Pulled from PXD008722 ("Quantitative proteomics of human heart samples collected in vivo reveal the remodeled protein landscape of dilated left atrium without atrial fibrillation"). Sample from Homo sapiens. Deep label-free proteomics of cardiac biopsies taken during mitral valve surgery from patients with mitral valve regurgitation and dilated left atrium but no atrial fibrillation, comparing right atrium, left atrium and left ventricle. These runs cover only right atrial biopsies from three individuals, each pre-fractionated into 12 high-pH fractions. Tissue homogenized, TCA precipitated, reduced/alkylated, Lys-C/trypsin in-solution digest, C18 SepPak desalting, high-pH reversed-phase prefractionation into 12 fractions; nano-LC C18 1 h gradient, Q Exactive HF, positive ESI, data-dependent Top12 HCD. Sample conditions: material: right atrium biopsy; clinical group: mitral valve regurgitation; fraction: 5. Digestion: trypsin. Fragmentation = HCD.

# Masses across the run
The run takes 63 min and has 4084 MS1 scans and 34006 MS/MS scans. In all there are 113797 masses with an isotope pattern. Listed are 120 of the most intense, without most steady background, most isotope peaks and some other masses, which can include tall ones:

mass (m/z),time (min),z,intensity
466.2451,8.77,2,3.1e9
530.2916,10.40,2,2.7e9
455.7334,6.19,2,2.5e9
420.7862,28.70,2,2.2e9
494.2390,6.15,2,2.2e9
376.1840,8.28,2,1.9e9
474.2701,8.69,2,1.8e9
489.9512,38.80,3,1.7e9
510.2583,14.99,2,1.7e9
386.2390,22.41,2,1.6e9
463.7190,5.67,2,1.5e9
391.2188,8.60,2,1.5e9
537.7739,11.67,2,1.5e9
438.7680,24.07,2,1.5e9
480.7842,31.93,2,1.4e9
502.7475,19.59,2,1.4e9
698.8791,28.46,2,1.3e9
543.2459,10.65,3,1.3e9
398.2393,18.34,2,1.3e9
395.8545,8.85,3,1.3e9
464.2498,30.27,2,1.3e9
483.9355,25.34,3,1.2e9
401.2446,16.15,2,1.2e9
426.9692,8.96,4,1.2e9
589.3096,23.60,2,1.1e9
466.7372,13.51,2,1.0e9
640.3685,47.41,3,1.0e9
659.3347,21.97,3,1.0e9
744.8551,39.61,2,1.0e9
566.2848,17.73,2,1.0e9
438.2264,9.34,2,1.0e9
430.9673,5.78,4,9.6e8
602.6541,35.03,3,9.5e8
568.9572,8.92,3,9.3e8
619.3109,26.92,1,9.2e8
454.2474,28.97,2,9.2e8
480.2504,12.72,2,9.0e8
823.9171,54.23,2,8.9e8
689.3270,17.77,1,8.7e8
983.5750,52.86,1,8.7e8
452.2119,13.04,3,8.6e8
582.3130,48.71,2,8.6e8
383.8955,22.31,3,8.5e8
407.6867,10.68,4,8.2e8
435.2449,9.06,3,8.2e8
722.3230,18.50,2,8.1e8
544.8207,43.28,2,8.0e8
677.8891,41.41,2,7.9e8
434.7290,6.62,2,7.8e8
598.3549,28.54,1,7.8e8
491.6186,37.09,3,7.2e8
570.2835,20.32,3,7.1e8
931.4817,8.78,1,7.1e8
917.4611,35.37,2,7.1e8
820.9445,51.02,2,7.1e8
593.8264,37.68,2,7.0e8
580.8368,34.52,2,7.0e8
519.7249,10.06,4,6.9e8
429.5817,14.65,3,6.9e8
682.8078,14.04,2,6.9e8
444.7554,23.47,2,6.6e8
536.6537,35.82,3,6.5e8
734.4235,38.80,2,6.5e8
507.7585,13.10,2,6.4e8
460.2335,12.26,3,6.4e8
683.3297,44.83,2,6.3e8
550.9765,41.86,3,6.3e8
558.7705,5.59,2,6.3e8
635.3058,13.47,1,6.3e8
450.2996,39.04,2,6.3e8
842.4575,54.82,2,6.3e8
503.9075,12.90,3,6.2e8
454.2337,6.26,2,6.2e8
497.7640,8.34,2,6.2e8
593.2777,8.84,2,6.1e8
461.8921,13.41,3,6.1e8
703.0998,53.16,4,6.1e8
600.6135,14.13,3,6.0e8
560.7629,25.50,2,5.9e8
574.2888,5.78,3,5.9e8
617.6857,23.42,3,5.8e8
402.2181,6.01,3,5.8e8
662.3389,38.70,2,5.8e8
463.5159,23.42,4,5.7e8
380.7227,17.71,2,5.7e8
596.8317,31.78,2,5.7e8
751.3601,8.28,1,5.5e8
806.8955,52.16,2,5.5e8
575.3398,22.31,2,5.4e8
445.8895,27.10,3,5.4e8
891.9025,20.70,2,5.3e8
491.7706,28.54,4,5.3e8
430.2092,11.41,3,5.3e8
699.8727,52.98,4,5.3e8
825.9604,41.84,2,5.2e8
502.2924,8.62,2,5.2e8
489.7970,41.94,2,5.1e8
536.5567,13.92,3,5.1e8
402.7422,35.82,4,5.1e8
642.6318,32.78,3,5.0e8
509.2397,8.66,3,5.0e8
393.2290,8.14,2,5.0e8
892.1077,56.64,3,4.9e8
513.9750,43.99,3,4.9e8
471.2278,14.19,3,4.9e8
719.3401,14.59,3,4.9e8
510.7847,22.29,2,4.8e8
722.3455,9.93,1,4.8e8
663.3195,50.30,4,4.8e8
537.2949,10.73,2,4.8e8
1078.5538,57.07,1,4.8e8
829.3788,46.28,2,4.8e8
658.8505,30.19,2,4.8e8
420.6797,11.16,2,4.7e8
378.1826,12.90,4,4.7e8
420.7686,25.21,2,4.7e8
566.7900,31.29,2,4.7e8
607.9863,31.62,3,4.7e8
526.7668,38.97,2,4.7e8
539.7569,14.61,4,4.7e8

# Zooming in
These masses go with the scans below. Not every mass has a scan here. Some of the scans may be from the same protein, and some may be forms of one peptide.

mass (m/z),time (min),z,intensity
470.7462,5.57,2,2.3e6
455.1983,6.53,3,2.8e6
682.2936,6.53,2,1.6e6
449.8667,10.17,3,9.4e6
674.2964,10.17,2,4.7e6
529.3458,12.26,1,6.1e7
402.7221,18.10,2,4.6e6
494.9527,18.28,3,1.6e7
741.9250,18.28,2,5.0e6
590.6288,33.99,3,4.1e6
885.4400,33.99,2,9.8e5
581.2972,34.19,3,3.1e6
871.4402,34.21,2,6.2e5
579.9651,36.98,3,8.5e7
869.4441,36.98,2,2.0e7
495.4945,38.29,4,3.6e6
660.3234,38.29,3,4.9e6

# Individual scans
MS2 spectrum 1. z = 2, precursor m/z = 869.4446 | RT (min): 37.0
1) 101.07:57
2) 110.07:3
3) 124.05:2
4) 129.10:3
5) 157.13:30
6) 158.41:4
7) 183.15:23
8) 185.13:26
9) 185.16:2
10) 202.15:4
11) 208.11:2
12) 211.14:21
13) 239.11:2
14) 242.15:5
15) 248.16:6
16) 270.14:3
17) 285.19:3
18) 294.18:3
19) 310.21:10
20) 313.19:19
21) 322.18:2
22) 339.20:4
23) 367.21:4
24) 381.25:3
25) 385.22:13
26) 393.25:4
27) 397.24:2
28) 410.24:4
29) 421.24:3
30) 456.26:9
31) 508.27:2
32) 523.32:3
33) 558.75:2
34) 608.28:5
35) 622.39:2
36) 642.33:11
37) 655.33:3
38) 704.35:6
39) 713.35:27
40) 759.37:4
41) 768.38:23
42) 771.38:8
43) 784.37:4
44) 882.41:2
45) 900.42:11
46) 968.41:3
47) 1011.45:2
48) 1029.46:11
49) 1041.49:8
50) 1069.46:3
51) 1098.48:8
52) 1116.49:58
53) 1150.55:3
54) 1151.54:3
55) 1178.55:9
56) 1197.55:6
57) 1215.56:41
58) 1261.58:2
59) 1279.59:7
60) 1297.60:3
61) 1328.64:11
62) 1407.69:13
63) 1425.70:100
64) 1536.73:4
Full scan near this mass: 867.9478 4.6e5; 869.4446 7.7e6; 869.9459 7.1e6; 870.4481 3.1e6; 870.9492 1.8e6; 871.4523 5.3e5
Proposed peptide: ALQPIVSEEEWAHTK
How sure: 99%
Competing matches: nothing close
Explained peaks: imm. Q 101.07, imm. H 110.07, y1-H2O 129.10, a2 157.13, PI-CO internal 183.15, b2 185.13, PI internal 211.14, HT internal 239.11, LQ internal 242.15, y2 248.16, a3 285.19, PIV internal 310.21, b3 313.19, LQP internal 339.20, y3-H2O 367.21, y3 385.22, PIVS internal 397.24, b4 410.24, y4 456.26, b5 523.32, y9²⁺ 558.75, y10²⁺ 608.28, b6 622.39, y5 642.33, PIVSEE internal 655.33, y12-H2O²⁺ 704.35, y12²⁺ 713.35, y13-H2O²⁺ 768.38, y6 771.38, y7-H2O 882.41, y7 900.42, y8-H2O 1011.45, y8 1029.46, y9-H2O 1098.48, y9 1116.49, y10-H2O 1197.55, y10 1215.56, y11 1328.64, y12-H2O 1407.69, y12 1425.70, y13-NH3 1536.73

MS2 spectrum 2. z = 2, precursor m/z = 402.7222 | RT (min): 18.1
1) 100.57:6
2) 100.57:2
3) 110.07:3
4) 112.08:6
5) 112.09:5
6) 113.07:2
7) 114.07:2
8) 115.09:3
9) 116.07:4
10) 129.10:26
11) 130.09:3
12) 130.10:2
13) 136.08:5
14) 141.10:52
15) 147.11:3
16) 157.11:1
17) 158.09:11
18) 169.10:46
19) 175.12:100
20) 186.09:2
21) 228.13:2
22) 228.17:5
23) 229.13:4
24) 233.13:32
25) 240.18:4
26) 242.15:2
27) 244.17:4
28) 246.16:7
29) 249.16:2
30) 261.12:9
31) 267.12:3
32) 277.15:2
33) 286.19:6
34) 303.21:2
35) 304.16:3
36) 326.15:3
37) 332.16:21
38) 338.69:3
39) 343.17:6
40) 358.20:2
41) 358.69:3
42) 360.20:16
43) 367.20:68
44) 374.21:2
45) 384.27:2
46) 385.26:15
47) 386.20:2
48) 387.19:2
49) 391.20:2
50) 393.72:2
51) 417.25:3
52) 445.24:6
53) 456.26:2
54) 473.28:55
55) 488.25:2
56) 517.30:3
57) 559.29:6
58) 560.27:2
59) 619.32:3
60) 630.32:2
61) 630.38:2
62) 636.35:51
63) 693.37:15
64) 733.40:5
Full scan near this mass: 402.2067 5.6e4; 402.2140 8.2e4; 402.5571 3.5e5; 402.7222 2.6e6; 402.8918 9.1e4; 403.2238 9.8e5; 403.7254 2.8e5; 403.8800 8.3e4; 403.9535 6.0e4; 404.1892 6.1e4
Proposed peptide: VLW[Dioxidation]GAAR
How sure: 70%
Competing matches: another sequence or form - 30%
Explained peaks: imm. R-NH3 112.09, y1-H2O 157.11, y1-NH3 158.09, y1 175.12, y2-NH3 229.13, y2 246.16, precursor-H2O²⁺ 393.72, b4 488.25, b5 559.29, b6 630.32

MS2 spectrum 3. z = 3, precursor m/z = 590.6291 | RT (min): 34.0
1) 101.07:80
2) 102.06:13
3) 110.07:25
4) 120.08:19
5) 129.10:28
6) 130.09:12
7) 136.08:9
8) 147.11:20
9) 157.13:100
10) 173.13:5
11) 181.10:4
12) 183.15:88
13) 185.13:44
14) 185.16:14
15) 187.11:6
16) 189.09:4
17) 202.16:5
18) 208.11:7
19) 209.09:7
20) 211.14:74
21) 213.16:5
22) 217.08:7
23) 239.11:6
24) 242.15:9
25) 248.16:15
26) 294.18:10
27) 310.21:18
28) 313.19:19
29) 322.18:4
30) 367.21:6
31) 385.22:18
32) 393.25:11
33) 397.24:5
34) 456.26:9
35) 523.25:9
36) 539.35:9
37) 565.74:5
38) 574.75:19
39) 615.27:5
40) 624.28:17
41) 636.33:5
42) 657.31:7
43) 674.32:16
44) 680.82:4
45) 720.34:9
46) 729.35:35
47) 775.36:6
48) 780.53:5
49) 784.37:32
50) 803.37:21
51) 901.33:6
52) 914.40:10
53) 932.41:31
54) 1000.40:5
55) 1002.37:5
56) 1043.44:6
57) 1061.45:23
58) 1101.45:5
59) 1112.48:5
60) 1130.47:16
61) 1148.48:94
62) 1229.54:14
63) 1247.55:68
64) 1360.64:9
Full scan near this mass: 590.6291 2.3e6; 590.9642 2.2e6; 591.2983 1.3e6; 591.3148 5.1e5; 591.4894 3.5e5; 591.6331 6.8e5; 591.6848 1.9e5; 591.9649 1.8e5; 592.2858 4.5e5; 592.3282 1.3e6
Compared with scan 1, the neutral mass is about 31.99 Da heavier. The peaks in common include scan 1's b2, b3, y2, y3 and y4. Moved by the same mass: scan 1's y5 to 674.32, y6 to 803.37, y7 to 932.41, y8 to 1061.45, y9 to 1148.48.
Proposed peptide: ALQPIVSEEEW[Dioxidation]AHTK
How sure: 90%
Competing matches: nothing close
Explained peaks: imm. Q 101.07, imm. E 102.06, imm. H 110.07, y1-H2O 129.10, y1-NH3 130.09, y1 147.11, a2 157.13, PI-CO internal 183.15, b2 185.13, IV-CO internal 185.16, VS internal 187.11, SE-CO internal 189.09, PI internal 211.14, IV internal 213.16, SE internal 217.08, HT internal 239.11, LQ internal 242.15, y2 248.16, PIV internal 310.21, b3 313.19, y3-H2O 367.21, y3 385.22, PIVS internal 397.24, y4 456.26, y9-H2O²⁺ 565.74, y9²⁺ 574.75, y10-H2O²⁺ 615.27, y10²⁺ 624.28, y5 674.32, y11²⁺ 680.82, y12-H2O²⁺ 720.34, y12²⁺ 729.35, y13-H2O²⁺ 784.37, y6 803.37, y7-H2O 914.40, y7 932.41, y8-H2O 1043.44, y8 1061.45, y9-H2O 1130.47, y9 1148.48, y10-H2O 1229.54, y10 1247.55, y11 1360.64

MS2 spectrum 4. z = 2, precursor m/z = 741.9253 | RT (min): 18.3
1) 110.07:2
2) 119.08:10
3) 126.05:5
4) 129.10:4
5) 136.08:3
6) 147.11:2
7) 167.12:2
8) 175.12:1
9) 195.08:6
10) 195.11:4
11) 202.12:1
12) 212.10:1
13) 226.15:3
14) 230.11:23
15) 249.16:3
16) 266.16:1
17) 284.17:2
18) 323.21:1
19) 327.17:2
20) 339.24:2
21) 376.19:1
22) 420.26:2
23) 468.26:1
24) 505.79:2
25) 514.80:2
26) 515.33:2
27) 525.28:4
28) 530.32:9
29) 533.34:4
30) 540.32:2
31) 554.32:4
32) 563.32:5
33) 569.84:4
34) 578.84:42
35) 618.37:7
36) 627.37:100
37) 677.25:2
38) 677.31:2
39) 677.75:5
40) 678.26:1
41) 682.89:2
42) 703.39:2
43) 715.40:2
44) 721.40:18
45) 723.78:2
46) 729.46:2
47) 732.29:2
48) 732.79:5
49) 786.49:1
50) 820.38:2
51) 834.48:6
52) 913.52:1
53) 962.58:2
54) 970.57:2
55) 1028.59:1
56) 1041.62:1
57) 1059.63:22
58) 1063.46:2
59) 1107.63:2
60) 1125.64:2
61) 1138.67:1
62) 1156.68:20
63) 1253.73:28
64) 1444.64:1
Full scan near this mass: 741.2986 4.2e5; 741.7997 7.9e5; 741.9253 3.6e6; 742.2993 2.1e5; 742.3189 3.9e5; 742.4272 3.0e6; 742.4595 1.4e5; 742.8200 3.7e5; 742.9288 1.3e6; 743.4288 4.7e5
Proposed peptide: TQPPPKLPVGPSHK
How sure: 99%
Competing matches: nothing close
Explained peaks: imm. H 110.07, y1-H2O 129.10, y1 147.11, PP-CO internal 167.12, PP internal 195.11, a2 202.12, b2-H2O 212.10, PK internal 226.15, b2 230.11, y2-H2O 266.16, y2 284.17, PPK internal 323.21, b3 327.17, PKL internal 339.24, PPPK internal 420.26, y4 468.26, y5 525.28, y10²⁺ 530.32, PPPKL internal 533.34, y11-H2O²⁺ 569.84, y11²⁺ 578.84, y12-H2O²⁺ 618.37, y12²⁺ 627.37, y13-NH3²⁺ 682.89, y7-H2O 703.39, y7 721.40, y8 834.48, y9 962.58, y10-H2O 1041.62, y10 1059.63, y11-H2O 1138.67, y11 1156.68, y12 1253.73

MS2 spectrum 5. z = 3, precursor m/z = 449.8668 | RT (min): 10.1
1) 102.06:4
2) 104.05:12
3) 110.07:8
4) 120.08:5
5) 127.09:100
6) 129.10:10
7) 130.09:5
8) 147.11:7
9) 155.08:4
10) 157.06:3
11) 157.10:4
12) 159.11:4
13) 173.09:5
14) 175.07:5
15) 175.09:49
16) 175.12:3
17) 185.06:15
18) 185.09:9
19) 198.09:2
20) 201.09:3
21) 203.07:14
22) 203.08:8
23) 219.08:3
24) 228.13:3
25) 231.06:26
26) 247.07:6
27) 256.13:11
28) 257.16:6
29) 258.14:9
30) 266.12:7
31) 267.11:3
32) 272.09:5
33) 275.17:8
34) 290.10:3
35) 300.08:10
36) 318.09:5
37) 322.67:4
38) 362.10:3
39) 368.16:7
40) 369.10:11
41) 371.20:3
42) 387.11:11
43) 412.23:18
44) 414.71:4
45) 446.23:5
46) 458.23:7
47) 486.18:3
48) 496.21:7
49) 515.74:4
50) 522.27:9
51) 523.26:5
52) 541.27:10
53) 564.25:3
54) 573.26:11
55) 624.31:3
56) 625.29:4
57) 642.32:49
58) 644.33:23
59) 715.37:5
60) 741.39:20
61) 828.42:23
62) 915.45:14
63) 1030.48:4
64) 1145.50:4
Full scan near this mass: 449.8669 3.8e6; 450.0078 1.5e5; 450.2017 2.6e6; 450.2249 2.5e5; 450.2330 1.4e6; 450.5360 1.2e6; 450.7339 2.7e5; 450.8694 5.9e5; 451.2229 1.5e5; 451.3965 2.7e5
Proposed peptide: AMDDSSVTEHQK
How sure: 99%
Competing matches: nothing close
Explained peaks: imm. E 102.06, imm. M 104.05, imm. H 110.07, y1-H2O 129.10, y1-NH3 130.09, y1 147.11, SS-H2O internal 157.06, SS internal 175.07, a2 175.09, DS-H2O internal 185.06, DS internal 203.07, b2 203.08, MD-CO internal 219.08, DD internal 231.06, MD internal 247.07, y2-H2O 257.16, y2-NH3 258.14, HQ internal 266.12, EH internal 267.11, DSS-H2O internal 272.09, y2 275.17, DSS internal 290.10, DDS-H2O internal 300.08, DDS internal 318.09, MDD internal 362.10, TEH internal 368.16, y6²⁺ 371.20, y3 412.23, y7²⁺ 414.71, y8²⁺ 458.23, TEHQ internal 496.21, y9²⁺ 515.74, y4-H2O 523.26, y4 541.27, y10-H2O²⁺ 564.25, y10²⁺ 573.26, y5-H2O 624.31, y5-NH3 625.29, y5 642.32, y6 741.39, y7 828.42, y8 915.45, y9 1030.48, y10 1145.50

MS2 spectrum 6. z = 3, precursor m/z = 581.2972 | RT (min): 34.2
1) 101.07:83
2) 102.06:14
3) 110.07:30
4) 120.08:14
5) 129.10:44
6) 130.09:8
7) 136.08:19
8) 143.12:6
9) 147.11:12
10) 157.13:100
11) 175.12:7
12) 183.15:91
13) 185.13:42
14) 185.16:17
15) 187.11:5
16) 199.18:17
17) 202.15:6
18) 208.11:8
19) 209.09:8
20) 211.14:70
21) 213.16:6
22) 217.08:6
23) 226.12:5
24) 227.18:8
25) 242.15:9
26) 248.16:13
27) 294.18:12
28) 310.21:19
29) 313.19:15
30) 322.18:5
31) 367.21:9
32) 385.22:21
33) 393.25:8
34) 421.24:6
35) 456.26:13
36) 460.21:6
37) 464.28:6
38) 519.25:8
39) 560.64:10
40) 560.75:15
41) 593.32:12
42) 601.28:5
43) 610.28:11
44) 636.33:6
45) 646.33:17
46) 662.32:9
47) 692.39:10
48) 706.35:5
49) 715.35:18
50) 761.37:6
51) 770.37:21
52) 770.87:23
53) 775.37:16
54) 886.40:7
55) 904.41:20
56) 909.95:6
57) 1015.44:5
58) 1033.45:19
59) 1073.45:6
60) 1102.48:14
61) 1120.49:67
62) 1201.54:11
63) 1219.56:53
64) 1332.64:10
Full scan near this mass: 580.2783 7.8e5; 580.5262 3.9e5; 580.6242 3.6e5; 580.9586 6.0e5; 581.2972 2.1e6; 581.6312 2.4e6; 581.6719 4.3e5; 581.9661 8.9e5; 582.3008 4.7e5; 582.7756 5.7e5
Against scan 1, the neutral mass is about 4.00 Da heavier. Recurring here: scan 1's b2, b3, y2, y3 and y4. Moved by the same mass: scan 1's y5 to 646.33, y6 to 775.37, y7 to 904.41, y8 to 1033.45, y9 to 1120.49.
Proposed peptide: ALQPIVSEEEW[Trp->Kynurenin]AHTK
How sure: 90%
Competing matches: nothing close
Explained peaks: imm. Q 101.07, imm. E 102.06, imm. H 110.07, y1-H2O 129.10, y1-NH3 130.09, y1 147.11, a2 157.13, PI-CO internal 183.15, b2 185.13, IV-CO internal 185.16, VS internal 187.11, PI internal 211.14, IV internal 213.16, SE internal 217.08, QP internal 226.12, LQ internal 242.15, y2 248.16, PIV internal 310.21, b3 313.19, y3-H2O 367.21, y3 385.22, y4 456.26, y9²⁺ 560.75, y10-H2O²⁺ 601.28, y10²⁺ 610.28, y5 646.33, b7-NH3 692.39, y12-H2O²⁺ 706.35, y12²⁺ 715.35, y13-H2O²⁺ 770.37, y13-NH3²⁺ 770.87, y6 775.37, y7-H2O 886.40, y7 904.41, y8-H2O 1015.44, y8 1033.45, y9-H2O 1102.48, y9 1120.49, y10-H2O 1201.54, y10 1219.56, y11 1332.64

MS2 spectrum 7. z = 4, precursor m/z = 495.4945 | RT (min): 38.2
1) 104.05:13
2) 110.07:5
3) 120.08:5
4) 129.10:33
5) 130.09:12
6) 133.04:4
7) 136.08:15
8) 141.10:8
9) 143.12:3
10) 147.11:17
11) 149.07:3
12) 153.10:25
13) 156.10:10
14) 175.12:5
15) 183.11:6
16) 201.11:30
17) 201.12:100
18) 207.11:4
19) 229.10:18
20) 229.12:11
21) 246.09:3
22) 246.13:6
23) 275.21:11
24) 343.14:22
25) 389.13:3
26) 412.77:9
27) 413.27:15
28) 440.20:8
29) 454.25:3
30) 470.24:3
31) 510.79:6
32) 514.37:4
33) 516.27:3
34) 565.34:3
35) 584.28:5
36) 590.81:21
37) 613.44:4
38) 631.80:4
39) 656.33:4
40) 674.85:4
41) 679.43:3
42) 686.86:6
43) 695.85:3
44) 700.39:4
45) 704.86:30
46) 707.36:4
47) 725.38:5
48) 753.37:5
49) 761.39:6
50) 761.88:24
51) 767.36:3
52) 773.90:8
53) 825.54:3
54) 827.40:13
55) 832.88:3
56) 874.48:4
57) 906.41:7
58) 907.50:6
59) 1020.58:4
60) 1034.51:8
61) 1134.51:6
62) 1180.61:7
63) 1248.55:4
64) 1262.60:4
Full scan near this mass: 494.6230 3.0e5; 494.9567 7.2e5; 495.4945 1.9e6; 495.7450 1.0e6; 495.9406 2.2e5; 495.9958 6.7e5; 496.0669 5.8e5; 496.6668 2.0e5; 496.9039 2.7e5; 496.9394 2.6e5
Proposed peptide: DIPMNPMC[Carbamidomethyl]IYRSPEKK
How sure: 99%
Competing matches: nothing close
Explained peaks: imm. M 104.05, y1-H2O 129.10, y1-NH3 130.09, imm. C(cam) 133.04, imm. Y 136.08, y1 147.11, PM-CO internal 201.11, a2 201.12, PM internal 229.10, b2 229.12, MN internal 246.09, y2 275.21, PMN internal 343.14, PMC[Carbamidomethyl] internal 389.13, PMNP internal 440.20, y7²⁺ 454.25, y11³⁺ 470.24, y8²⁺ 510.79, y14³⁺ 584.28, y9²⁺ 590.81, y10²⁺ 656.33, y11-H2O²⁺ 695.85, y11²⁺ 704.86, y12-NH3²⁺ 753.37, y12²⁺ 761.88, y13²⁺ 827.40, y7 907.50, y8 1020.58, y9 1180.61

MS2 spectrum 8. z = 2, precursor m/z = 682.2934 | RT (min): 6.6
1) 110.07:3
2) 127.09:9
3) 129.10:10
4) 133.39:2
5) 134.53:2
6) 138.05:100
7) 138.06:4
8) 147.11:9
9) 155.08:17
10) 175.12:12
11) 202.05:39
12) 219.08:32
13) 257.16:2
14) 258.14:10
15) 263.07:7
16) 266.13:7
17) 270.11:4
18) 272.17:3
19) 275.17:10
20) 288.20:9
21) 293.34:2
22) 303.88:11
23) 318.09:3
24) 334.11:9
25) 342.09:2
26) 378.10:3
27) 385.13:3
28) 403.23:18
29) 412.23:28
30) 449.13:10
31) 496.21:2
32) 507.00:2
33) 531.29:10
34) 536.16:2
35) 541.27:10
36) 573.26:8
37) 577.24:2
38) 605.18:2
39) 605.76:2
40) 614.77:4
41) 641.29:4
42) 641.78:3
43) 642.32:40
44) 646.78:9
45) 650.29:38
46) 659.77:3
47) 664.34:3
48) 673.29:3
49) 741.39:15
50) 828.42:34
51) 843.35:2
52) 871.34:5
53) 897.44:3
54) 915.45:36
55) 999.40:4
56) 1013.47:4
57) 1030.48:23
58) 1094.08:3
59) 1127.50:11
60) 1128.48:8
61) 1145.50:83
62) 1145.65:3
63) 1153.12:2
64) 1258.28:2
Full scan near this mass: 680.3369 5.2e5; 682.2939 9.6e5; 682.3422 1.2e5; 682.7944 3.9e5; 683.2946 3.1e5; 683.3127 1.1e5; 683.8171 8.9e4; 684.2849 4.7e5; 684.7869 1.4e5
Against scan 5, this peptide measures about 15.99 Da heavier. The peaks in common include scan 5's y4, y5, y6, y7, y8, y9, y10 and y10²⁺. Shifted by that mass: that scan's b2 to 219.08.
Proposed peptide: AM[Oxidation]DDSSVTEHQK
How sure: 99%
Competing matches: nothing close
Explained peaks: imm. H 110.07, y1-H2O 129.10, y1 147.11, b2-CH4SO 155.08, b2 219.08, y2-H2O 257.16, y2-NH3 258.14, M[Oxidation]D internal 263.07, HQ internal 266.13, b3-CH4SO 270.11, y2 275.17, DDS internal 318.09, b3 334.11, M[Oxidation]DD internal 378.10, b4-CH4SO 385.13, y3 412.23, b4 449.13, TEHQ internal 496.21, b5 536.16, y4 541.27, y10²⁺ 573.26, b6-H2O 605.18, y11-CH4SO²⁺ 614.77, y5 642.32, y11²⁺ 646.78, precursor-CH4SO²⁺ 650.29, precursor-H2O²⁺ 673.29, y6 741.39, y7 828.42, y8-H2O 897.44, y8 915.45, y9 1030.48, y10-H2O 1127.50, y10-NH3 1128.48, y10 1145.50

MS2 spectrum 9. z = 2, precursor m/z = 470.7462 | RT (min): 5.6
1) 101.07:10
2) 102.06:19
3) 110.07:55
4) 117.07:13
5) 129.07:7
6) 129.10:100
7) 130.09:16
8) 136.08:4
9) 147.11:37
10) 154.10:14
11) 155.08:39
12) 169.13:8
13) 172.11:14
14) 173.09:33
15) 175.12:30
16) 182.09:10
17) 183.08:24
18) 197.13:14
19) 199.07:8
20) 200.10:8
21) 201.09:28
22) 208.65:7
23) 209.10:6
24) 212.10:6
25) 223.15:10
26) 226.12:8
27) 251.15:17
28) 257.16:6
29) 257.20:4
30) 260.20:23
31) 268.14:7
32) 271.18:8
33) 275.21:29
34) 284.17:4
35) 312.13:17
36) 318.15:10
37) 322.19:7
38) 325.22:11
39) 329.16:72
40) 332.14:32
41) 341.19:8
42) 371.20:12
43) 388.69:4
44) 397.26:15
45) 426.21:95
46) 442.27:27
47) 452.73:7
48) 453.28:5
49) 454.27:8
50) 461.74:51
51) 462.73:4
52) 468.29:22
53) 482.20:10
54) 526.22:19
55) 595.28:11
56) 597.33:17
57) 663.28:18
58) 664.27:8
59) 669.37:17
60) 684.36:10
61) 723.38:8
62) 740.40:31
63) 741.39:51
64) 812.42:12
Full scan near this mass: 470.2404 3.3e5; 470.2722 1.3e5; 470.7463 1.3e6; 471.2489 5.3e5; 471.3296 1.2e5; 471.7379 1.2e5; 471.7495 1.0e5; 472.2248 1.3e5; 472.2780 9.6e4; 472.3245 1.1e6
Proposed peptide: QAGSEAHLK
How sure: 99%
Competing matches: nothing close
Explained peaks: a1 101.07, imm. E 102.06, imm. H 110.07, y1-H2O 129.10, y1-NH3 130.09, y1 147.11, a2 172.11, b2-H2O 182.09, b2-NH3 183.08, b2 200.10, y2 260.20, AHL internal 322.19, b7-H2O²⁺ 332.14, y7²⁺ 371.20, b8-H2O²⁺ 388.69, y3 397.26, precursor-H2O²⁺ 461.74, y4 468.29, b6-H2O 526.22, y5 597.33, b7-H2O 663.28, b7-NH3 664.27, y6 684.36, y7-H2O 723.38, y7 741.39, y8 812.42

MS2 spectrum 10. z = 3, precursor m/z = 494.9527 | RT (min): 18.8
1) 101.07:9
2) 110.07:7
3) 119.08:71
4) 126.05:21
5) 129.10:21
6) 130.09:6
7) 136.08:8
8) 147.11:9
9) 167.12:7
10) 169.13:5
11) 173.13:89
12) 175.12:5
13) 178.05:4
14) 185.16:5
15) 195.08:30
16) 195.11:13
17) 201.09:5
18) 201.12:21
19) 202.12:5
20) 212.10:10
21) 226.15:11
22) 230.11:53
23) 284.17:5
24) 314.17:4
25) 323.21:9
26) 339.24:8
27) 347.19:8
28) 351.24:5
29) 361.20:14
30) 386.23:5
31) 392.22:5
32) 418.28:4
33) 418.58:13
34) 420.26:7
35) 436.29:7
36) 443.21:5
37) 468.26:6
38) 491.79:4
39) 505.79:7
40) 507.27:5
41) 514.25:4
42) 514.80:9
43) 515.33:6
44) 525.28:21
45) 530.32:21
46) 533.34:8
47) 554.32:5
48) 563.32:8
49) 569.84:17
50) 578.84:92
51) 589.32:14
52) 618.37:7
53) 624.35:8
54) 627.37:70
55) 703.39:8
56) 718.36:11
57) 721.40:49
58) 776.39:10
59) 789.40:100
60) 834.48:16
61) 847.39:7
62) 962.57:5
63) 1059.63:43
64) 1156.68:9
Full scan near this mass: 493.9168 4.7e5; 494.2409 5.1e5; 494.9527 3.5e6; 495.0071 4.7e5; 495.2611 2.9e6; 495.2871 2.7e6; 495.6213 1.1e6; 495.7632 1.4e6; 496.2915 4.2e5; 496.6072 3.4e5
The same neutral mass as scan 4, in a different charge state and at about the same time. Recurring here: that scan's y7, y8, y9, y10, y10²⁺, y11, y11²⁺ and y12²⁺.
Proposed peptide: TQPPPKLPVGPSHK
How sure: 99%
Competing matches: nothing close
Explained peaks: imm. Q 101.07, imm. H 110.07, y1-H2O 129.10, y1-NH3 130.09, y1 147.11, PP-CO internal 167.12, PP internal 195.11, a2 202.12, b2-H2O 212.10, PK internal 226.15, b2 230.11, y2 284.17, PPK internal 323.21, PKL internal 339.24, y7²⁺ 361.20, y11³⁺ 386.23, y12³⁺ 418.58, PPPK internal 420.26, PPKL internal 436.29, y4 468.26, y5-H2O 507.27, y5 525.28, y10²⁺ 530.32, PPPKL internal 533.34, y11-H2O²⁺ 569.84, y11²⁺ 578.84, y12-H2O²⁺ 618.37, y6 624.35, y12²⁺ 627.37, y7-H2O 703.39, y7 721.40, y8 834.48, y9 962.57, y10 1059.63, y11 1156.68
Another precursor seems to contribute: TVAELEAEK, charge 2, m/z 495.26; its peaks: b2 201.12, y3 347.19, y5 589.32, y6 718.36, y7 789.40

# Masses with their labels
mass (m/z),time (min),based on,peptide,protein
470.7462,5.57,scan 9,QAGSEAHLK,MTRF1L
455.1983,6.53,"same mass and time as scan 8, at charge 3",AM[Oxidation]DDSSVTEHQK,CRAT
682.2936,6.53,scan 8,AM[Oxidation]DDSSVTEHQK,CRAT
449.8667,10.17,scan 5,AMDDSSVTEHQK,CRAT
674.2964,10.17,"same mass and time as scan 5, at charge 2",AMDDSSVTEHQK,CRAT
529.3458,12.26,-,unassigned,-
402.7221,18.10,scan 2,VLW[Dioxidation]GAAR (uncertain),"MTRF1L, if the peptide is right"
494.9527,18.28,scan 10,TQPPPKLPVGPSHK,NDUFA7
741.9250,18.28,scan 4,TQPPPKLPVGPSHK,NDUFA7
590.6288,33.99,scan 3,ALQPIVSEEEW[Dioxidation]AHTK,CRAT
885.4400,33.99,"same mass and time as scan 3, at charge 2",ALQPIVSEEEW[Dioxidation]AHTK,CRAT
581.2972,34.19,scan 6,ALQPIVSEEEW[Trp->Kynurenin]AHTK,CRAT
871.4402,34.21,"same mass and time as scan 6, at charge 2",ALQPIVSEEEW[Trp->Kynurenin]AHTK,CRAT
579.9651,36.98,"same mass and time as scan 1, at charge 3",ALQPIVSEEEWAHTK,CRAT
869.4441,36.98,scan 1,ALQPIVSEEEWAHTK,CRAT
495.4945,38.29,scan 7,DIPMNPMC[Carbamidomethyl]IYRSPEKK,SERPINC1
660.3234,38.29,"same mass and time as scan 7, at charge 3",DIPMNPMC[Carbamidomethyl]IYRSPEKK,SERPINC1

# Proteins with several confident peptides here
- Scans 1, 3, 5, 6 and 8: 2 peptides of Carnitine O-acetyltransferase (CRAT, P43155). These scans cover residues 53-67 and 481-492 of its 626 residues.